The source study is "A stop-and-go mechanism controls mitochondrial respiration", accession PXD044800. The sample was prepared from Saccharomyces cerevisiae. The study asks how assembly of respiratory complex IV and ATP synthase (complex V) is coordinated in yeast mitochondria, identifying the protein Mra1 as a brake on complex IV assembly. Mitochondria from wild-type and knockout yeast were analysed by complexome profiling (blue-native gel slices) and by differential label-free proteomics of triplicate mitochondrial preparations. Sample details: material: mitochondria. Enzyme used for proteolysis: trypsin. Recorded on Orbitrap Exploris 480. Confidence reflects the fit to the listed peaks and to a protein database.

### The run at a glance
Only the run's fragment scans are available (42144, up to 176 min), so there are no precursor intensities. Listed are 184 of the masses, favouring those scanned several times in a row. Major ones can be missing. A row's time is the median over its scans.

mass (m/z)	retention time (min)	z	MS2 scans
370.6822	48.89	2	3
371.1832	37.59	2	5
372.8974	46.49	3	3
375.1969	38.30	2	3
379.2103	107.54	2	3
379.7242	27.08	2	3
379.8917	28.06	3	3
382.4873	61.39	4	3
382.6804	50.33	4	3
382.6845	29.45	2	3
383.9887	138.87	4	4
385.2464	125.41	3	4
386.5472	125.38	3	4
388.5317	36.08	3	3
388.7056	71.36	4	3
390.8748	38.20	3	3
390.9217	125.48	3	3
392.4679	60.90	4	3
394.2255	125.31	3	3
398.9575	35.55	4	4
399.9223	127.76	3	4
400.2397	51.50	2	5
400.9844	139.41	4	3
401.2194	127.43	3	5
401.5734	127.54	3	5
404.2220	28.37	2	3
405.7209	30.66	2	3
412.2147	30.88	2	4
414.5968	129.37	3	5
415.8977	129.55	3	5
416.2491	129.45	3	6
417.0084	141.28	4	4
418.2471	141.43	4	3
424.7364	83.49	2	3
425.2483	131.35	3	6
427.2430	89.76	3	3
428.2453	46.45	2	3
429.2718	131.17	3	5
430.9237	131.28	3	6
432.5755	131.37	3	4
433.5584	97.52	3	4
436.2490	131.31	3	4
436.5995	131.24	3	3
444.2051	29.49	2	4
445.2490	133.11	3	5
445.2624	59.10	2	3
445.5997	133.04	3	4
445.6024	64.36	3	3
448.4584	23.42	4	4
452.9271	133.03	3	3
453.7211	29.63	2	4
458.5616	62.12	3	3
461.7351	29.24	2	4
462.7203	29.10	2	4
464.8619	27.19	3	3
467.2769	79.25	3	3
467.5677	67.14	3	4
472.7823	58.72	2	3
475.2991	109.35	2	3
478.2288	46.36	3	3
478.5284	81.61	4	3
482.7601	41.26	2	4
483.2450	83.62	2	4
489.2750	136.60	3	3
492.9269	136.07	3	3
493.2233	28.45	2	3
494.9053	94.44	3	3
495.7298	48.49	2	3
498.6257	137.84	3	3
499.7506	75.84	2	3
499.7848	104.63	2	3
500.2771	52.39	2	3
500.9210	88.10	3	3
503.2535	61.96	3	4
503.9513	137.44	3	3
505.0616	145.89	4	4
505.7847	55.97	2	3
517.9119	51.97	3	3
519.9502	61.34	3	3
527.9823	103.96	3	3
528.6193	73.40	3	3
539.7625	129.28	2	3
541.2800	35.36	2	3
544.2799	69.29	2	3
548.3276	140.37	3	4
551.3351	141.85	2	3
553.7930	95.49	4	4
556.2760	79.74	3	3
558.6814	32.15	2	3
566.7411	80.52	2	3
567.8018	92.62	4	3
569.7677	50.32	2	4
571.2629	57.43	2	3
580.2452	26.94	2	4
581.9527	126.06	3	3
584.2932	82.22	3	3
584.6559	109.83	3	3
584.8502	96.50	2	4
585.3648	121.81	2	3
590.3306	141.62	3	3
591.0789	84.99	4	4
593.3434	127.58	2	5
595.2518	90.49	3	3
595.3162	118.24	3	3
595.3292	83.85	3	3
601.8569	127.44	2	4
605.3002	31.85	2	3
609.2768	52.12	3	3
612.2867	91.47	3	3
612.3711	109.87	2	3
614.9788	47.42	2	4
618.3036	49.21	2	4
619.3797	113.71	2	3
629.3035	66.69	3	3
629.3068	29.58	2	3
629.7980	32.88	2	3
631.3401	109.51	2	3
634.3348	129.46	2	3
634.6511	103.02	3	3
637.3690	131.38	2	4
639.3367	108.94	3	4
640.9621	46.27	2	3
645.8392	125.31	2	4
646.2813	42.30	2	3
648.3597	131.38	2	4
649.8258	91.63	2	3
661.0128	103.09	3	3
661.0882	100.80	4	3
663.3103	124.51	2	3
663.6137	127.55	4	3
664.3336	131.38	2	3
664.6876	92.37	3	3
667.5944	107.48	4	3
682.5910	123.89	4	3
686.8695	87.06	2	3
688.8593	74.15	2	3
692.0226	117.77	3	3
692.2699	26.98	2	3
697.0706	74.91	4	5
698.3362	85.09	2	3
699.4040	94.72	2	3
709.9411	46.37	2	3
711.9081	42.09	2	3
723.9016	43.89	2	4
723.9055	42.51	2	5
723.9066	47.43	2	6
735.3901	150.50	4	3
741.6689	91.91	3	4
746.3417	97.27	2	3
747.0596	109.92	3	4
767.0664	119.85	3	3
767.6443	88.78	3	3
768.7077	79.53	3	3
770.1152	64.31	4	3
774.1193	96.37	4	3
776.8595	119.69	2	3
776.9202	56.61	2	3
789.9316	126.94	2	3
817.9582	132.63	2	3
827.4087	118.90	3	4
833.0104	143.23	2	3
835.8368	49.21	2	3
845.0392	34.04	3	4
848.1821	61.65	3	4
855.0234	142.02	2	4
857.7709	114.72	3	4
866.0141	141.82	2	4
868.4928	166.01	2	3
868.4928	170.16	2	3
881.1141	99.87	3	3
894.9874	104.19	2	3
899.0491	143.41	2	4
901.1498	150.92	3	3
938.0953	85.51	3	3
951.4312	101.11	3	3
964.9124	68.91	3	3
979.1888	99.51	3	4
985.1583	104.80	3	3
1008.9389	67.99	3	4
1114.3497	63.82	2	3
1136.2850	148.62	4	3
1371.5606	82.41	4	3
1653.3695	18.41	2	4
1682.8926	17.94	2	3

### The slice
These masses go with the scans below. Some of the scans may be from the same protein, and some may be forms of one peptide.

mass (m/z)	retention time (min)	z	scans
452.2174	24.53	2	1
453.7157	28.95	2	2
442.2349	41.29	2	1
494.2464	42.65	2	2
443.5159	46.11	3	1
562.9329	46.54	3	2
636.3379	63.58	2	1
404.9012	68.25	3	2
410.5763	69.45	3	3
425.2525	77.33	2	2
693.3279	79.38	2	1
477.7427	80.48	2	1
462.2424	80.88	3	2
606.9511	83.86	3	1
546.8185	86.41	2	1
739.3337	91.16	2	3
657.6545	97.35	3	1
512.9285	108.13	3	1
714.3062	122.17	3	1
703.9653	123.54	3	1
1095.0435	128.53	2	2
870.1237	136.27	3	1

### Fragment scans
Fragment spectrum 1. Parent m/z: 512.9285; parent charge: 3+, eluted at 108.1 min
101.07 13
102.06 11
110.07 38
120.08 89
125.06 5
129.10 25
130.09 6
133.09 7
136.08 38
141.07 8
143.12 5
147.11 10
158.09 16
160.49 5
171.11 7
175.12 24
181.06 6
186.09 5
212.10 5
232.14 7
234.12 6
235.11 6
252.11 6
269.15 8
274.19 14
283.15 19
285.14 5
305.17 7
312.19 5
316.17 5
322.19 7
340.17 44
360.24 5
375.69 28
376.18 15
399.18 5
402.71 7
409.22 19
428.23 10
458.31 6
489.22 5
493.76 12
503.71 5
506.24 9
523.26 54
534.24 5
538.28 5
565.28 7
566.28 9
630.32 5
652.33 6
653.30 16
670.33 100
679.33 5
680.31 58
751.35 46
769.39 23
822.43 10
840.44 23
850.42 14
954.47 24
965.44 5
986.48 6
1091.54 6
Fragment ions: y5 670.33, F immonium 120.08, b6-NH3 680.31, y4 523.26, b7-NH3 751.35, b6-H2O++ 340.17, H immonium 110.07, b7-H2O++ 375.69, y8 954.47, y1 175.12, y6 769.39, y7 840.44, y3 409.22, b5-H2O++ 283.15, y5-NH3 653.30, a2 158.09, b7-NH3++ 376.18, b8-NH3 850.42, a1 101.07, b4-H2O 428.23, y7-H2O 822.43, b5-NH3 566.28, y4-NH3 506.24, y2 322.19, int. GI 171.11, b5-H2O 565.28, int. HN 252.11, y9 1091.54, int. SF 235.11, int. FH 285.14, b2 186.09, b6-H2O 679.33, int. GI-CO 143.12, int. FHN 399.18
Best candidate: QGIFHNAVFNSFR
Est. probability: 0.99
Source protein: Cytochrome b-c1 complex subunit 8, mitochondrial (QCR8, P08525)

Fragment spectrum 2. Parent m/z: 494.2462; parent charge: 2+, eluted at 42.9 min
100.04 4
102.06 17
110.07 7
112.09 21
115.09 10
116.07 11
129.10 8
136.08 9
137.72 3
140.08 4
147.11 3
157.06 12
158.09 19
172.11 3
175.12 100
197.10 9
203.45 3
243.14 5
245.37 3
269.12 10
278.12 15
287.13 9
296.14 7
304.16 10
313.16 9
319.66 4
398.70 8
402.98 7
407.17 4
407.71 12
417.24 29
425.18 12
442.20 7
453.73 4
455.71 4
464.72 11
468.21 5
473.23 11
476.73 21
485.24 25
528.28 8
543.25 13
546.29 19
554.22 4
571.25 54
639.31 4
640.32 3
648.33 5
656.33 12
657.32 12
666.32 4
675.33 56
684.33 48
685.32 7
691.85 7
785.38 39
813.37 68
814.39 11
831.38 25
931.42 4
Fragment ions: y1 175.12, b7 813.37, y5 675.33, b5 571.25, b6 684.33, a7 785.38, y3 417.24, p-H2O++ 485.24, R-NH3 immonium 112.09, y4 546.29, y1-NH3 158.09, E immonium 102.06, a5 543.25, b4-NH3 425.18, b2 157.06, y5-H2O 657.32, y6-NH3++ 407.71, a6 656.33, y2 304.16, b3 313.16, y2-NH3 287.13, y4-H2O 528.28, b3-NH3 296.14, b4 442.20, int. EL 243.14, b1 100.04, b5-NH3 554.22, b6-H2O 666.32
Best candidate: [+27.9949]-AGREELER
Est. probability: 0.90
Source protein: Cytochrome b-c1 complex subunit 8, mitochondrial (QCR8, P08525)

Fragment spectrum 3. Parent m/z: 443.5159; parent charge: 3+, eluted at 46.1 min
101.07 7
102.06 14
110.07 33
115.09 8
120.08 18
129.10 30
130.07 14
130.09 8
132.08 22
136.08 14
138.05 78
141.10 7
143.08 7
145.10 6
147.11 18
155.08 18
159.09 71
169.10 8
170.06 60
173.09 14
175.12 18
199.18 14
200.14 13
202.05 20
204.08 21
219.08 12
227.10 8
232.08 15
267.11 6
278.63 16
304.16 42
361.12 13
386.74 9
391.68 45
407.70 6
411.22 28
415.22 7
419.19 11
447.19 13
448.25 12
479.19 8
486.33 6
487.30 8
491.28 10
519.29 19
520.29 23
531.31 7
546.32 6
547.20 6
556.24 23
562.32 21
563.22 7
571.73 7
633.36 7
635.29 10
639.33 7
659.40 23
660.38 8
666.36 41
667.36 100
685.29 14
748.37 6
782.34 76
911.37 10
Fragment ions: y6 782.34, W immonium 159.09, y6++ 391.68, y2 304.16, H immonium 110.07, y4 556.24, y1 175.12, y4++ 278.63, E immonium 102.06, y5 685.29, y7-H2O++ 447.19, int. C[+57.0215]AE 361.12, y3 419.19, int. PEHD 479.19, y9-NH3++ 563.22, y9++ 571.73, b4 547.20
Best candidate: WC[+57.0215]AEPEHDER
Est. probability: 0.99
Source protein: Cytochrome c1, heme protein, mitochondrial (CYT1, P07143)

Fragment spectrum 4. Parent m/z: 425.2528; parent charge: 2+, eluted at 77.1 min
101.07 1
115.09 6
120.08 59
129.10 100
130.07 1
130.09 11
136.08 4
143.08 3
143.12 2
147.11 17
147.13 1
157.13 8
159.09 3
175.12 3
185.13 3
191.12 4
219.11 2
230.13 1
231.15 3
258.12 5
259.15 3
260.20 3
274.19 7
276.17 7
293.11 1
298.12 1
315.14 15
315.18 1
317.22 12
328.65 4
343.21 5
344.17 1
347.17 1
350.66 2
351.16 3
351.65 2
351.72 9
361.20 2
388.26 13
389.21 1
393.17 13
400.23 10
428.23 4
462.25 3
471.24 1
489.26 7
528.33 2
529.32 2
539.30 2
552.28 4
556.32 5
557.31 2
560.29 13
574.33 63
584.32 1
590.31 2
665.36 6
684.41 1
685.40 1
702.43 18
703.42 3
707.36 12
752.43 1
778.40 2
Fragment ions: y1-H2O 129.10, y5 574.33, F immonium 120.08, y6 702.43, y1 147.11, int. WAG 315.14, y4 388.26, y3 317.22, y1-NH3 130.09, y6++ 351.72, b2 276.17, y6-NH3++ 343.21, int. WA 258.12, int. WAGI 428.23, y2 260.20, b2-NH3 259.15, W immonium 159.09, b3 462.25, b5 590.31, y5-NH3 557.31, y6-NH3 685.40, int. WA-CO 230.13
Best candidate: FKWAGIK
Est. probability: 0.99
Source protein: Cytochrome c1, heme protein, mitochondrial (CYT1, P07143)

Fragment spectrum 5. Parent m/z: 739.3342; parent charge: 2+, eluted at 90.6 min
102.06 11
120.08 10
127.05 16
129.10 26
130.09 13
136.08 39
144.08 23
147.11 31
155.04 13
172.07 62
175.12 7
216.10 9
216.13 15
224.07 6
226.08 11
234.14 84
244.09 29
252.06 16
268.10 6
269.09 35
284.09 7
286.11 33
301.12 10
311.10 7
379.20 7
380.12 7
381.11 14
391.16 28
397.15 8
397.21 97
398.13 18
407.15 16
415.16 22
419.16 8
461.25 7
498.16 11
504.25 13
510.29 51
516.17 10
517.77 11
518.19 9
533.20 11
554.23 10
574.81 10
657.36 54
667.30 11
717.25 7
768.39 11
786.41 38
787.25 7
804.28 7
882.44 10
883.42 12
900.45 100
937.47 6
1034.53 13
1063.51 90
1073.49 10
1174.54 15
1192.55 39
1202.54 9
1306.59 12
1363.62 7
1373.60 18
Fragment ions: y7 900.45, y3 397.21, y8 1063.51, y2 234.14, b2 172.07, y5 657.36, y4 510.29, Y immonium 136.08, y9 1192.55, y6 786.41, b3-NH3 269.09, b3 286.11, y1 147.11, int. NE 244.09, int. NEF 391.16, y1-H2O 129.10, a2 144.08, b4 415.16, b4-NH3 398.13, int. NEY 407.15, y9-H2O 1174.54, y2-H2O 216.13, y1-NH3 130.09, int. NEFL 504.25, b2-NH3 155.04, y10 1306.59, y7-NH3 883.42, y6-H2O 768.39, E immonium 102.06, int. NE-H2O 226.08, int. YNEF 554.23, y7-H2O 882.44, int. GNE 301.12, F immonium 120.08, int. NE-CO 216.10, b4-H2O 397.15, b7-NH3 804.28, y3-H2O 379.20, y11 1363.62, b3-H2O 268.10
Best candidate: NGNEYNEFLYSK
Est. probability: 0.99
Source protein: Cytochrome b-c1 complex subunit 8, mitochondrial (QCR8, P08525)

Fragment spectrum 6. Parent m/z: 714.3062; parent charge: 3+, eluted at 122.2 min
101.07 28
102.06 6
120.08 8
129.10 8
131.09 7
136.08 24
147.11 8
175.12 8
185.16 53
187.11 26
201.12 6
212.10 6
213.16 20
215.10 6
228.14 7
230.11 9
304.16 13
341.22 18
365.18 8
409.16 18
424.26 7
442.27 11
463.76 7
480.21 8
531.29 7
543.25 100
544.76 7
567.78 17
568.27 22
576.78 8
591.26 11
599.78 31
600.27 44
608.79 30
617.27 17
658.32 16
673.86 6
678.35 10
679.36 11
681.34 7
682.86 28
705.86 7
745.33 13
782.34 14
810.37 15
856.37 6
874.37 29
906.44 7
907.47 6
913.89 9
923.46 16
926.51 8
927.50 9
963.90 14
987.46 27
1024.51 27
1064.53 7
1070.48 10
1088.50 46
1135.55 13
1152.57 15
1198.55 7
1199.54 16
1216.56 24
Fragment ions: a2 187.11, y15++ 963.90, y6 782.34, y2 304.16, y1 175.12, F immonium 120.08, E immonium 102.06, b2 215.10
Best candidate: DVTTFLNWC[+57.0215]AEPEHDER + a sodium ion in place of a proton (+21.982 Da) (site open)
Est. probability: 0.30
Other possibilities: something else [0.70]
Source protein: Cytochrome c1, heme protein, mitochondrial (CYT1, P07143), if the peptide is right

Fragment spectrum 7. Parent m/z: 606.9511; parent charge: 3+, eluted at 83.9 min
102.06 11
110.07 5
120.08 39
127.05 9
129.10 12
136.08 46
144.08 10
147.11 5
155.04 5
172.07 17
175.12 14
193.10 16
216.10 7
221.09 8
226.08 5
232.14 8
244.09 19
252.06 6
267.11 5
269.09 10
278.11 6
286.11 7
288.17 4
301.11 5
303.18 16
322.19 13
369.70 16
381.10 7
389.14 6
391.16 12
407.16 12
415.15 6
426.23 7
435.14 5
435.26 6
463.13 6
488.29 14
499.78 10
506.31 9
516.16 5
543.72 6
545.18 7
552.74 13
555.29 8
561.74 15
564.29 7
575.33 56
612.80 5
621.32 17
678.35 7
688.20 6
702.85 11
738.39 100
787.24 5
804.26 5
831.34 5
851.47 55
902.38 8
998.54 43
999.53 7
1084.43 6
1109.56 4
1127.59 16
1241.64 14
Compared with scan 5, this peptide measures about 341.18 Da heavier. Recurring here: scan 5's b2, b3 and b4. Moved by the same mass: scan 5's y1 to 488.29 (y4 here), y2 to 575.33 (y5 here), y3 to 738.39 (y6 here), y4 to 851.47 (y7 here), y5 to 998.54 (y8 here).
Fragment ions: y6 738.39, y5 575.33, y7 851.47, Y immonium 136.08, y8 998.54, F immonium 120.08, int. NE 244.09, y10++ 621.32, b2 172.07, y3 303.18, y9 1127.59, y6++ 369.70, y10 1241.64, y4 488.29, y1 175.12, int. NEY 407.16, int. NEF 391.16, E immonium 102.06, y11++ 702.85, a2 144.08, y8++ 499.78, b3-NH3 269.09, y2 232.14, y9-H2O++ 555.29, int. NE-CO 216.10, y9++ 564.29, y7++ 426.23, b3 286.11, int. YN 278.11, int. NEY-H2O 389.14, b4 415.15, b2-NH3 155.04, y10-NH3++ 612.80, int. GNE 301.11, int. NE-H2O 226.08, y5++ 288.17, y9-H2O 1109.56
Best candidate: NGNEYNEFLYSK[+57.0215]AGR
Est. probability: 0.90
Source protein: Cytochrome b-c1 complex subunit 8, mitochondrial (QCR8, P08525)

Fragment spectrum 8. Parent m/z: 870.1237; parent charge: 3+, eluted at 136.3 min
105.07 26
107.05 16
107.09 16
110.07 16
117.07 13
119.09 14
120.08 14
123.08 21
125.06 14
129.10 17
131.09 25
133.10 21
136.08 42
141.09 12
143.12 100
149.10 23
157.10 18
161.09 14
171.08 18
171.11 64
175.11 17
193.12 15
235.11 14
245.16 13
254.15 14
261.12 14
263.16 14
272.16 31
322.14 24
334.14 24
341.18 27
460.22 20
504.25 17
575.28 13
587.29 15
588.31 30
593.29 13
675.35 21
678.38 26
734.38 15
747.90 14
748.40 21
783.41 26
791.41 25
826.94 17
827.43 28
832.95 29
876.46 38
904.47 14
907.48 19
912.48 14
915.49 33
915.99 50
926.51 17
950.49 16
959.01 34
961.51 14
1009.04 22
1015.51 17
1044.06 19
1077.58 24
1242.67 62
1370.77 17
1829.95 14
Fragment ions: a2 143.12, b2 171.11, y11 1242.67, y16++ isotope 915.99, Y immonium 136.08, y17++ 959.01, y16++ 915.49, b3 272.16, b4-H2O 341.18, int. SYA 322.14, int. PYAQ 460.22, y19++ 1044.06, b5-H2O 504.25, y12 1370.77, y9-NH3 1015.51, y17-NH3++ 950.49, H immonium 110.07, y5 587.29, F immonium 120.08, int. PY 261.12, y8 904.47, int. YA 235.11, b3-H2O 254.15, b6 593.29, b6-H2O 575.28
Best candidate: GITSYAVSPYAQKPLQGIFHNAVF
Est. probability: 0.99
Source protein: Cytochrome b-c1 complex subunit 8, mitochondrial (QCR8, P08525)

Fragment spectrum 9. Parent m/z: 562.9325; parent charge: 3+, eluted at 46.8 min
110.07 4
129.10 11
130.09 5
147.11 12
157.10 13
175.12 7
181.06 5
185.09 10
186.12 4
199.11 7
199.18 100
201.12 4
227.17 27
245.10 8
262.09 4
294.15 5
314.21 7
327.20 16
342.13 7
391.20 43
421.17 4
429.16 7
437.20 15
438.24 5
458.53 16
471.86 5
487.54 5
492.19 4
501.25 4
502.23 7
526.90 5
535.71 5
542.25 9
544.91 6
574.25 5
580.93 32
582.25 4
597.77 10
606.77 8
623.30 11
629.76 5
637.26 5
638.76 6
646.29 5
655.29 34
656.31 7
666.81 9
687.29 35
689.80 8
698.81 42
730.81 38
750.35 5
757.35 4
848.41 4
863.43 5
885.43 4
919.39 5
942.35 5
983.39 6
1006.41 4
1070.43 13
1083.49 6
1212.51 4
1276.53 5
Fragment ions: a2 199.18, y3 391.20, y12-CH4SO++ 698.81, y12++ 730.81, y11++ 687.29, y11-CH4SO++ 655.29, b2 227.17, y3-CH4SO 327.20, y11+++ 458.53, int. SP-CO 157.10, y1 147.11, y1-H2O 129.10, int. SP 185.09, y9-CH4SO++ 542.25, y10-CH4SO++ 606.77, int. PM[+15.9949] 245.10, y4-NH3 502.23, b3 314.21, int. SPED 429.16, int. PED 342.13, y5 656.31, y9-CH4SO 1083.49, y10++ 638.76, y9++ 574.25, y1-NH3 130.09, y10 1276.53, y10-H2O++ 629.76, y12+++ 487.54, y2 294.15, y6 757.35, H immonium 110.07, y7 885.43, int. IS 201.12, y4-H2O 501.25
Best candidate: LISPEDM[+15.9949]QTHQPM[+15.9949]K
Est. probability: 0.99
Source protein: Mitochondrial RNA-splicing protein MRS4 (MRS4, P23500)

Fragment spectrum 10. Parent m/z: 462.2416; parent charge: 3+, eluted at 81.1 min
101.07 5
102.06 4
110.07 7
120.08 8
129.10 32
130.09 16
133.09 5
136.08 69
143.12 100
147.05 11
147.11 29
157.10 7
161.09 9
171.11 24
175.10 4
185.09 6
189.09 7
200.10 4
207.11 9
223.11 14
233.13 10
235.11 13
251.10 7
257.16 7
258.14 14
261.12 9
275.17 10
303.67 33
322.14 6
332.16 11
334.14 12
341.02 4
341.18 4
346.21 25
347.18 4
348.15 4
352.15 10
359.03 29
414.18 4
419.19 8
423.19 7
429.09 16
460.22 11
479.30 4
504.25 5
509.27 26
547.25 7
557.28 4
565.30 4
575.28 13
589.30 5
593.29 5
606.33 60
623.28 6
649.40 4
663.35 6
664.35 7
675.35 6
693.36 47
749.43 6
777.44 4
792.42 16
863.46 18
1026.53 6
Compared with scan 8, this peptide measures about 1223.65 Da lighter. The peaks in common include that scan's b2 and b6. Moved by the same mass, divided by the ion's charge: that scan's y16++ to 303.67 (y5++ here), y17++ to 347.18 (y6++ here).
Fragment ions: a2 143.12, Y immonium 136.08, y5 606.33, y6 693.36, y5++ 303.67, y1-H2O 129.10, y1 147.11, y4 509.27, y3 346.21, b2 171.11, y8 863.46, y7 792.42, y1-NH3 130.09, y2-NH3 258.14, int. SY-CO 223.11, b6-H2O 575.28, int. YA 235.11, int. TSY-H2O 334.14, int. PYAQ 460.22, int. PYA 332.16, int. TSY 352.15, int. PY-CO 233.13, y2 275.17, int. PY 261.12, int. TS-CO 161.09, int. YA-CO 207.11, int. SPYA 419.19, int. SY 251.10, y2-H2O 257.16, int. TSYA 423.19, int. SP-CO 157.10, int. TS 189.09, y12++ 664.35, y9 1026.53, int. SP 185.09, int. SYA 322.14, y6-H2O 675.35, b5-H2O 504.25, Q immonium 101.07, b6 593.29, y5-NH3 589.30, b4-H2O 341.18, int. SPY 348.15, a6 565.30, int. AQ 200.10, y6++ 347.18
Best candidate: GITSYAVSPYAQK
Est. probability: 0.99
Source protein: Cytochrome b-c1 complex subunit 8, mitochondrial (QCR8, P08525)

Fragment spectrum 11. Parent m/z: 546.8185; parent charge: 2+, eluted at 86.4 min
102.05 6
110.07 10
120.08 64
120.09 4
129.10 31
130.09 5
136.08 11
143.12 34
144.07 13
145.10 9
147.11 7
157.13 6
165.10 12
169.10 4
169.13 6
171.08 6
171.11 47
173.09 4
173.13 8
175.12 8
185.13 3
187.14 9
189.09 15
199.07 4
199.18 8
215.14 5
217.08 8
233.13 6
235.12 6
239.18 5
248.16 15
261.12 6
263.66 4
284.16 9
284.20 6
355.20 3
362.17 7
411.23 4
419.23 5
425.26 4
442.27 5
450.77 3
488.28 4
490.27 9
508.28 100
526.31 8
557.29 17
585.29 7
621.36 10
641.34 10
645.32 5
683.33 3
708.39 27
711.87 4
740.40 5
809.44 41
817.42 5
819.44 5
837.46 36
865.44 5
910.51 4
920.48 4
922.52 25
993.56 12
Fragment ions: y4 508.28, b2 171.11, y7 809.44, a2 143.12, y1-H2O 129.10, y6 708.39, y8 922.52, int. TS 189.09, y2 248.16, y9 993.56, Y immonium 136.08, y5 621.36, int. LT-CO 187.14, y4-H2O 490.27, y1 147.11, int. PYT 362.17, int. AL-CO 157.13, b3 284.20, int. PY-CO 233.13, int. TS-H2O 171.08, int. PY 261.12, int. LT 215.14, y1-NH3 130.09, y9-H2O++ 488.28, y3 411.23, int. AL 185.13
Best candidate: VALTSIPYTK
Est. probability: 0.99
Source protein: Small ribosomal subunit protein uS8m (MRPS8, Q03799)

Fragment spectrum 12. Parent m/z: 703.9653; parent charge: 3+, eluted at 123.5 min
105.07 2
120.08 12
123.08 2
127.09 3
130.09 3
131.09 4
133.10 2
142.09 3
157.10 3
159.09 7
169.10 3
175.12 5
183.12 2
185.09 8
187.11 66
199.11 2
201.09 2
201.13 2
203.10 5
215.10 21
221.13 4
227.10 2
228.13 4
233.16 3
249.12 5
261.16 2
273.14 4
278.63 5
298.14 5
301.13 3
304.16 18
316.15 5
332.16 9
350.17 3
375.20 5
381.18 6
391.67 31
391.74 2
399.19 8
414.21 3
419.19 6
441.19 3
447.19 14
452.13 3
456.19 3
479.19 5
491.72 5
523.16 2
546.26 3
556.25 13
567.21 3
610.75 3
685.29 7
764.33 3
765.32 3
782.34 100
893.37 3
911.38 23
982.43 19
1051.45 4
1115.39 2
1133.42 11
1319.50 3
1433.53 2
Against scan 3, this peptide measures about 781.35 Da heavier. Shared peaks include scan 3's y1, y2, y3, y4, y4++, y5, y6 and y6++.
Fragment ions: y6 782.34, a2 187.11, y6++ 391.67, y7 911.38, b2 215.10, y8 982.43, y2 304.16, y7-H2O++ 447.19, y4 556.25, F immonium 120.08, y9 1133.42, int. TTF-H2O 332.16, int. TT-H2O 185.09, b4-H2O 399.19, W immonium 159.09, y5 685.29, y3 419.19, b3 316.15, b3-H2O 298.14, y1 175.12, int. TT 203.10, int. FLN 375.20, y8++ 491.72, int. TF 249.12, y4++ 278.63, int. TF-CO 221.13, int. NW-CO 273.14, int. LN 228.13, int. NWC[+47.9847] 452.13, y6-H2O 764.33, int. TTF 350.17, int. NW 301.13, y9++ 567.21, y7-H2O 893.37, int. FL-CO 233.16, y6-NH3 765.32, y10 1319.50, y7++ 456.19, int. LNW 414.21, b5-H2O 546.26, int. NWC[+47.9847]A 523.16, int. EP 227.10, int. FL 261.16, int. AE 201.09, y9-H2O 1115.39, int. EP-CO 199.11, y11 1433.53
Best candidate: DVTTFLNWC[+47.9847]AEPEHDER
Est. probability: 0.90
Source protein: Cytochrome c1, heme protein, mitochondrial (CYT1, P07143)

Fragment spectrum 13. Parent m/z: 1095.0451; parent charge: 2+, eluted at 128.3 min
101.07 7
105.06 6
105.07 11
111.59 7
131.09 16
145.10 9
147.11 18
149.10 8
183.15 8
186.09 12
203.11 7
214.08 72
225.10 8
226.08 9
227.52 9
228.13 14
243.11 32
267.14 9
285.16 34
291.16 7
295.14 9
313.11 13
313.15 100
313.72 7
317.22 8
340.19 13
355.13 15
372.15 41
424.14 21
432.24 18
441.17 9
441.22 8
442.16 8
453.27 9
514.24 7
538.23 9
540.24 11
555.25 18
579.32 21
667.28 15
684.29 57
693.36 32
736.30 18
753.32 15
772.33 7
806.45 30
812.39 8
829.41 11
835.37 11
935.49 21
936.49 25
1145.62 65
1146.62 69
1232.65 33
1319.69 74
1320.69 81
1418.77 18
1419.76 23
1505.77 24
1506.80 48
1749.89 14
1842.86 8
Fragment ions: nothing assigned
Best candidate: unknown

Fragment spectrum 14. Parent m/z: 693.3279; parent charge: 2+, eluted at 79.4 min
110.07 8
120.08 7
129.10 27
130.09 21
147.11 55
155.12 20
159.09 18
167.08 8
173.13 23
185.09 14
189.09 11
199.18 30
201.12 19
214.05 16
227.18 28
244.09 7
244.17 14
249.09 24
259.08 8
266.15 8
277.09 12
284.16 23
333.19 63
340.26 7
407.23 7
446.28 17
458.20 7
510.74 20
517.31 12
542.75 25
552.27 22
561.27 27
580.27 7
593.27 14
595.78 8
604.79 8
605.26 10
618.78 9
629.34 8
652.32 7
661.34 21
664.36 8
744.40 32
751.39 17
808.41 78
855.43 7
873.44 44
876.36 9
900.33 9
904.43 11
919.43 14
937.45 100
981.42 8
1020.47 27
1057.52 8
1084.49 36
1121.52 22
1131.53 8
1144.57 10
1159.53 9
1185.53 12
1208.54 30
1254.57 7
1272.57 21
Fragment ions: y8 937.45, y7 808.41, y2 333.19, y1 147.11, y8-CH4SO 873.44, y9 1084.49, y10-CH4SO++ 561.27, y1-H2O 129.10, y9++ 542.75, int. TM[+15.9949] 249.09, b3-H2O 284.16, a2 173.13, y1-NH3 130.09, y11 1272.57, y9-CH4SO++ 510.74, b2 201.12, W immonium 159.09, y3 446.28, y6 751.39, y8-H2O 919.43, y10++ 593.27, y10 1185.53, int. M[+15.9949]E 277.09, y4 517.31, int. ST 189.09, int. M[+15.9949]E-H2O 259.08, y5 664.36, y11-H2O 1254.57
Best candidate: ISTM[+15.9949]EGSM[+15.9949]ALWK
Est. probability: 0.99
Source protein: Mitochondrial RNA-splicing protein MRS4 (MRS4, P23500)

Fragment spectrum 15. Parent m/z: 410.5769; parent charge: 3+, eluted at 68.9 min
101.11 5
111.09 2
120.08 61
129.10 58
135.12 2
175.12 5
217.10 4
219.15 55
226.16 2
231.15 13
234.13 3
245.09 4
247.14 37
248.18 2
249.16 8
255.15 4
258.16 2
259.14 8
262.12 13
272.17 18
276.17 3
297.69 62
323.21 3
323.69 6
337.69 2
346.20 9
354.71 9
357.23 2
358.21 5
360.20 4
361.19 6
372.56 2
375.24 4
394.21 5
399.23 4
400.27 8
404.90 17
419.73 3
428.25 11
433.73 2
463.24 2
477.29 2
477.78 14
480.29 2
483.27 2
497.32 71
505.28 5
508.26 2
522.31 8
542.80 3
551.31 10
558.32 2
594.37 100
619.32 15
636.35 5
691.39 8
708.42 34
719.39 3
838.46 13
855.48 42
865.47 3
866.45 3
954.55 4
Fragment ions: y5 594.37, y4 497.32, y5++ 297.69, F immonium 120.08, int. FV-CO 219.15, y7 855.48, int. FV 247.14, y6 708.42, y2 272.17, p-NH3+++ 404.90, b5-NH3 619.32, y8++ 477.78, int. FN 262.12, y7-NH3 838.46, y7++ 428.25, y9++ 551.31, y6++ 354.71, y6-NH3++ 346.20, y3 400.27, y6-NH3 691.39, y4++ 249.16, b4 522.31, b2-NH3 259.14, int. VFN 361.19, b3-NH3 358.21, a1 101.11, y1 175.12, b5 636.35, b4-NH3 505.28, int. FVF 394.21, b3 375.24, y2-NH3 255.15, y8 954.55, int. FN-CO 234.13, y9-NH3++ 542.80, b2 276.17, y7-NH3++ 419.73, b2-H2O 258.16, b3-H2O 357.23, int. PK 226.16, a2 248.18, y4-NH3 480.29
Best candidate: KFVFNPPKPR
Est. probability: 0.99
Source protein: Cytochrome c1, heme protein, mitochondrial (CYT1, P07143)

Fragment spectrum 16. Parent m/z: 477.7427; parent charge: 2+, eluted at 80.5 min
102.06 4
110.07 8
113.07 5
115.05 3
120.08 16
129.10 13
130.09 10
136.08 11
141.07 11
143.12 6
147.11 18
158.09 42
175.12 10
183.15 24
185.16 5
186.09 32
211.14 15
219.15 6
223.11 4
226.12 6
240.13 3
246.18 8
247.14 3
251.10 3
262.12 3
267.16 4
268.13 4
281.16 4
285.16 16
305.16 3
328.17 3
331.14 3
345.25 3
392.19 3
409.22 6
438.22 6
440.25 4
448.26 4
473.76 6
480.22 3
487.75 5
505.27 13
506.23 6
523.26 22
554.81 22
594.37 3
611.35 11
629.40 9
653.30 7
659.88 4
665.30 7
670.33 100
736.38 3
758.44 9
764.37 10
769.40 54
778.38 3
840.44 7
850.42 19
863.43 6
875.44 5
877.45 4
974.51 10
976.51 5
Compared with scan 1, this peptide measures about 582.29 Da lighter. Recurring here: that scan's y1, y3, y4, y5, y6 and y7.
Fragment ions: y5 670.33, y6 769.40, a2 158.09, b2 186.09, y4 523.26, F immonium 120.08, b3 285.16, y1 175.12, y5-NH3 653.30, y7 840.44, int. VF-CO 219.15, y4-NH3 506.23, y3 409.22, b3-NH3 268.13, int. VF 247.14, y2-NH3 305.16, y3-NH3 392.19, int. FN 262.12
Best candidate: NAVFNSFR
Est. probability: 0.99
Source protein: Cytochrome b-c1 complex subunit 8, mitochondrial (QCR8, P08525)

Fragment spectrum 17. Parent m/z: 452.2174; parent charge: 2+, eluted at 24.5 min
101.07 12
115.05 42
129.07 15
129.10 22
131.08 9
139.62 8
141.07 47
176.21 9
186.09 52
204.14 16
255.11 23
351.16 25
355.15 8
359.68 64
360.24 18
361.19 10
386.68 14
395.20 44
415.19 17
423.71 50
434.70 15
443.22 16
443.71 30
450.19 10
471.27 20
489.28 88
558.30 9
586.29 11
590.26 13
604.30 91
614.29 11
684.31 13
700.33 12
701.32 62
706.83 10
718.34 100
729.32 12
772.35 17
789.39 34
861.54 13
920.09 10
Fragment ions: y6 718.34, y5 604.30, y6++ 359.68, y6-NH3 701.32, b2 186.09, y7++ 395.20, y7 789.39, p-NH3++ 443.71, y6-NH3++ 351.16, y7-NH3 772.35, y7-NH3++ 386.68, b7 729.32, y5-H2O 586.29
Best candidate: NANLN[+0.9840]NSR
Est. probability: 0.60
Other possibilities: NANLNN[+0.9840]SR [0.20]; NANN[+0.9840]LNSR [0.05]
Source protein: Reticulon-like protein 2 (RTN2, Q12443), if the peptide is right

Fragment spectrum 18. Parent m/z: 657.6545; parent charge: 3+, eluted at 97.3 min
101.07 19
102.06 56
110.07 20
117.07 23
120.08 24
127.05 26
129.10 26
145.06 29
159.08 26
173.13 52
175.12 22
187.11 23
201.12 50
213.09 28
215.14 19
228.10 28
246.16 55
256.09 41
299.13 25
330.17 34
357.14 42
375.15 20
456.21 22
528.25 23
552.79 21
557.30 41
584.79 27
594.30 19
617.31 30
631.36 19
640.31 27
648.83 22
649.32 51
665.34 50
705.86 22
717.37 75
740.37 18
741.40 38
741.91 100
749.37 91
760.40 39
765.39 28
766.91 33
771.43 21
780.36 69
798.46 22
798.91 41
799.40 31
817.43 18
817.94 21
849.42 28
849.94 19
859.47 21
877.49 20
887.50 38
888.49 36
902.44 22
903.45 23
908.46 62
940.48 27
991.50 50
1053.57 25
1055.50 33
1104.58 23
Fragment ions: y13++ 749.37, y13-CH4SO++ 717.37, y7 780.36, y8 908.46, E immonium 102.06, y11++ 649.32, y6 665.34, y9-CH4SO 991.50, b4-H2O 357.14, y14++ 798.91, b3-H2O 256.09, int. ETV 330.17, y14-CH4SO++ 766.91, y9 1055.50, y11-CH4SO++ 617.31, b2 145.06, y15++ 849.42, y11-H2O++ 640.31, y10++ 584.79, b2-H2O 127.05, F immonium 120.08, y9++ 528.25, a2 117.07, y10-CH4SO 1104.58, b5-H2O 456.21, y12++ 705.86, y1 175.12, y10-CH4SO++ 552.79, y15-CH4SO++ isotope 817.94, b4 375.15, y5 594.30, y13-H2O++ 740.37, y15-CH4SO++ 817.43
Best candidate: GSETVSIEIM[+15.9949]KDANTFGR
Est. probability: 0.99
Source protein: Mitochondrial RNA-splicing protein MRS4 (MRS4, P23500)

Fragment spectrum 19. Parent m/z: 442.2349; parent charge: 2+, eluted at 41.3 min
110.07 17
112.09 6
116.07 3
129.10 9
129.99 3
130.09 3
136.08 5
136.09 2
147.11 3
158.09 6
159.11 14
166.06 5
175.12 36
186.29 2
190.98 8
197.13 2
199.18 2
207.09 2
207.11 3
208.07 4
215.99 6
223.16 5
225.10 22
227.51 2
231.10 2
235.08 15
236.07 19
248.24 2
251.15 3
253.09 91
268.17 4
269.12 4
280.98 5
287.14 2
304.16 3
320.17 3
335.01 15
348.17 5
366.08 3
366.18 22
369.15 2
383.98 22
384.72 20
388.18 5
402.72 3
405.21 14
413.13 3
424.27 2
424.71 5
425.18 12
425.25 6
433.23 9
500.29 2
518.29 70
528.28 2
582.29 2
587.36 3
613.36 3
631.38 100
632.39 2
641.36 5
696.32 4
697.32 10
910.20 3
Fragment ions: y5 631.38, b2 253.09, y4 518.29, y1 175.12, b3 366.18, a2 225.10, y6++ 384.72, H immonium 110.07, b2-H2O 235.08, y3 405.21, p-H2O++ 433.23, y1-NH3 158.09, R-NH3 immonium 112.09, y3-NH3 388.18, int. HL-CO 223.16, b3-H2O 348.17, y5-H2O 613.36, int. HL 251.15, y2 304.16, y2-NH3 287.14, y4-H2O 500.29, int. TE 231.10
Best candidate: DHLLTER
Est. probability: 0.99
Source protein: Genetic interactor of prohibitin 7, mitochondrial (GEP7, P53171)

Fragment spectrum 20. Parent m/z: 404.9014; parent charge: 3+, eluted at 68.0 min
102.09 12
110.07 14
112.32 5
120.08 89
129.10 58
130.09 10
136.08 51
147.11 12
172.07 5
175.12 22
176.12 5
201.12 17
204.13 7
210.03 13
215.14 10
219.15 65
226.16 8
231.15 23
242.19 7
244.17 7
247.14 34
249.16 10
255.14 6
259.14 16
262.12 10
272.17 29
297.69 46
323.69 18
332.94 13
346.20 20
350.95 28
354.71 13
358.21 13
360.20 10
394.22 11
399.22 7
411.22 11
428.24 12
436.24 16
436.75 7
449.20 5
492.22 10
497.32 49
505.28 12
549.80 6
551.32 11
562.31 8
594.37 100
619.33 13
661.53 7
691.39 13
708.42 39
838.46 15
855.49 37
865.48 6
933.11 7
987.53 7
Fragment ions: nothing assigned
Best candidate: none found

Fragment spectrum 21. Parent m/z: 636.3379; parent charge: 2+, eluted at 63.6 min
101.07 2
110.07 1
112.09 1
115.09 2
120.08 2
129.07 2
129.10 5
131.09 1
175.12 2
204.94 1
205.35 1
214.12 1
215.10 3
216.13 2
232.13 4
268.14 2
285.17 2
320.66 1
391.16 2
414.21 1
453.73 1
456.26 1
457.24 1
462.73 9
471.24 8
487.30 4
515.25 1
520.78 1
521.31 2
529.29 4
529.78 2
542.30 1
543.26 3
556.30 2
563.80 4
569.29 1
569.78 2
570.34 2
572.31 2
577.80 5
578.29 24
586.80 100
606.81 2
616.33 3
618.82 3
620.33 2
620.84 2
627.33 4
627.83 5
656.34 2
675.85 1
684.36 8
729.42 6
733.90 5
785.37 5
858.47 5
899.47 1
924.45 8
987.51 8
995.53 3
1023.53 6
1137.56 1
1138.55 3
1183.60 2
Fragment ions: b8-NH3++ 462.73, y8 987.51, b8-NH3 924.45, b8++ 471.24, b9-NH3 1023.53, y6 729.42, b10++ 577.80, b7 785.37, p-NH3++ 627.83, y7 858.47, p-H2O++ 627.33, y2 232.13, y9-NH3++ 563.80, y4 487.30, b5 543.26, y5 616.33, y2-NH3 215.10, b3 285.17, b3-NH3 268.14, b6 656.34, y9++ 572.31, y10-NH3 1183.60, a2 101.07, b2 129.07, b10-NH3++ 569.29, b10-NH3 1137.56, y2-H2O 214.12, R-NH3 immonium 112.09, b9++ 520.78, b4 414.21
Best candidate: AGREELERVNV
Est. probability: 0.99
Source protein: Cytochrome b-c1 complex subunit 8, mitochondrial (QCR8, P08525)

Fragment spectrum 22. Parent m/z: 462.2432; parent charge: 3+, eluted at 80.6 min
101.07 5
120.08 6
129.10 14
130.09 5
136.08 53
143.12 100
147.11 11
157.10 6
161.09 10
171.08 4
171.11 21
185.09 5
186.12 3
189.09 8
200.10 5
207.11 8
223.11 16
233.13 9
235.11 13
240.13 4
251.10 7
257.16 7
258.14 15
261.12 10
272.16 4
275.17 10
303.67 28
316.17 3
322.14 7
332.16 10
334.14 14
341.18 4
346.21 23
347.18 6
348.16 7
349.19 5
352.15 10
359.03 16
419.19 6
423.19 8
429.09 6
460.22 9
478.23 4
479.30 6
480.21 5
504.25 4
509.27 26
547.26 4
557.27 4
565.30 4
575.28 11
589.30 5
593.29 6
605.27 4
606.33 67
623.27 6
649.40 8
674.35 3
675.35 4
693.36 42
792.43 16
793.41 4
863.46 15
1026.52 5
Same precursor as scan 10. Shared peaks include scan 10's y4, y5, y5++, y6, y6++, y7, y8 and y9.
Fragment ions: a2 143.12, y5 606.33, Y immonium 136.08, y6 693.36, y5++ 303.67, y4 509.27, y3 346.21, b2 171.11, int. SY-CO 223.11, y7 792.43, y8 863.46, y2-NH3 258.14, y1-H2O 129.10, int. TSY-H2O 334.14, int. YA 235.11, y1 147.11, b6-H2O 575.28, y2 275.17, int. PYA 332.16, int. PY 261.12, int. TS-CO 161.09, int. TSY 352.15, int. PY-CO 233.13, int. PYAQ 460.22, int. TSYA 423.19, int. YA-CO 207.11, int. TS 189.09, int. SY 251.10, int. SYA 322.14, int. SPY 348.16, y2-H2O 257.16, y6++ 347.18, int. SP-CO 157.10, int. SPYA 419.19, b6 593.29, int. SP 185.09, y9 1026.52, y1-NH3 130.09, y5-NH3 589.30, Q immonium 101.07, int. AQ 200.10, y6-H2O 675.35, b4-H2O 341.18, b5-H2O 504.25, int. TS-H2O 171.08, a6 565.30, b3 272.16, b7-H2O 674.35
Best candidate: GITSYAVSPYAQK
Est. probability: 0.99
Source protein: Cytochrome b-c1 complex subunit 8, mitochondrial (QCR8, P08525)

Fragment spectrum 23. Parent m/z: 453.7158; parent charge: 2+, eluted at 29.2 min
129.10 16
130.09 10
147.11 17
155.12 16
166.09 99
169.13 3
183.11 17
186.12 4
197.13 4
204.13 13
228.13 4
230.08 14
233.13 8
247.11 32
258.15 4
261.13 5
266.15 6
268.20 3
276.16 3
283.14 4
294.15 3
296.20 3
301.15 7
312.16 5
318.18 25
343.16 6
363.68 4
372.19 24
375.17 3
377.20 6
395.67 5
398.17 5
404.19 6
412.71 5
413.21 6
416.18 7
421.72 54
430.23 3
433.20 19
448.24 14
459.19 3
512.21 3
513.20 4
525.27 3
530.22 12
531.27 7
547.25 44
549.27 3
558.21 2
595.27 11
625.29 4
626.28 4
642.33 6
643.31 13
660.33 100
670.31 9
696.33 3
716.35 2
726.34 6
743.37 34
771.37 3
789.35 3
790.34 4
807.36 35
Fragment ions: y1 147.11, y1-H2O 129.10, y4 448.24, b5 530.22, y5 595.27, y1-NH3 130.09, y5-CH4SO 531.27, y3 377.20, b3 312.16, b5-NH3 513.20, b3-H2O 294.15, b4 459.19, b5-H2O 512.21, y4-H2O 430.23
Best candidate: [-17.0265]-QTVM[+15.9949]AETK
Est. probability: 0.85
Other possibilities: something else [0.15]
Source protein: Conserved oligomeric Golgi complex subunit 6 (COG6, P53959)
Probable co-eluting peptide: VM[+15.9949]LNDNGK [z=2] - y2 204.13, b2 247.11, y3 318.18, y4 433.20, y5 547.25, y6 660.33, y7 807.36

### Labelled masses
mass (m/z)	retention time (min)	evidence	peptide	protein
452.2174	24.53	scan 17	NANLN[+0.9840]NSR (uncertain)	RTN2, if the peptide is right
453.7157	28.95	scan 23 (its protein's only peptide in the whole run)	[-17.0265]-QTVM[+15.9949]AETK	COG6 (rests on one peptide)
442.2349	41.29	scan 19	DHLLTER	GEP7
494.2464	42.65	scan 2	[+27.9949]-AGREELER	QCR8
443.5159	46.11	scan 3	WC[+57.0215]AEPEHDER	CYT1
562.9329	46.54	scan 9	LISPEDM[+15.9949]QTHQPM[+15.9949]K	MRS4
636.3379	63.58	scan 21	AGREELERVNV	QCR8
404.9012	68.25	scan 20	unassigned	-
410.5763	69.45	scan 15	KFVFNPPKPR	CYT1
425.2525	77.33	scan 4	FKWAGIK	CYT1
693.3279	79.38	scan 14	ISTM[+15.9949]EGSM[+15.9949]ALWK	MRS4
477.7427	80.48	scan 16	NAVFNSFR	QCR8
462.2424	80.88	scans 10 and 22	GITSYAVSPYAQK	QCR8
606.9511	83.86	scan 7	NGNEYNEFLYSK[+57.0215]AGR	QCR8
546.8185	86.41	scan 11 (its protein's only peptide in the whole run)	VALTSIPYTK	MRPS8 (rests on one peptide)
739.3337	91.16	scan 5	NGNEYNEFLYSK	QCR8
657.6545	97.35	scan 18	GSETVSIEIM[+15.9949]KDANTFGR	MRS4
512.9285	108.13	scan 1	QGIFHNAVFNSFR	QCR8
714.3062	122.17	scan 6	DVTTFLNWC[+57.0215]AEPEHDER with a sodium ion in place of a proton (+21.982 Da) (unlocalised) (only a guess)	CYT1, if the peptide is right
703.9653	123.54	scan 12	DVTTFLNWC[+47.9847]AEPEHDER	CYT1
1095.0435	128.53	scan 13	unassigned	-
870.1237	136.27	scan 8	GITSYAVSPYAQKPLQGIFHNAVF	QCR8

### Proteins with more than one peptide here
- Scans 1, 2, 5, 7, 8, 10, 16, 21 and 22: 8 peptides of Cytochrome b-c1 complex subunit 8, mitochondrial (QCR8, P08525). These scans cover residues 23-50 and 72-94 of its 94 residues.
- Scans 3, 4, 12 and 15: 4 peptides of Cytochrome c1, heme protein, mitochondrial (CYT1, P07143). These scans cover residues 250-266, 290-296 and 299-308 of its 309 residues. Scan 6 may belong here too.
- Scans 9, 14 and 18: 3 peptides of Mitochondrial RNA-splicing protein MRS4 (MRS4, P23500). These scans cover residues 71-82, 109-122 and 241-258 of its 304 residues.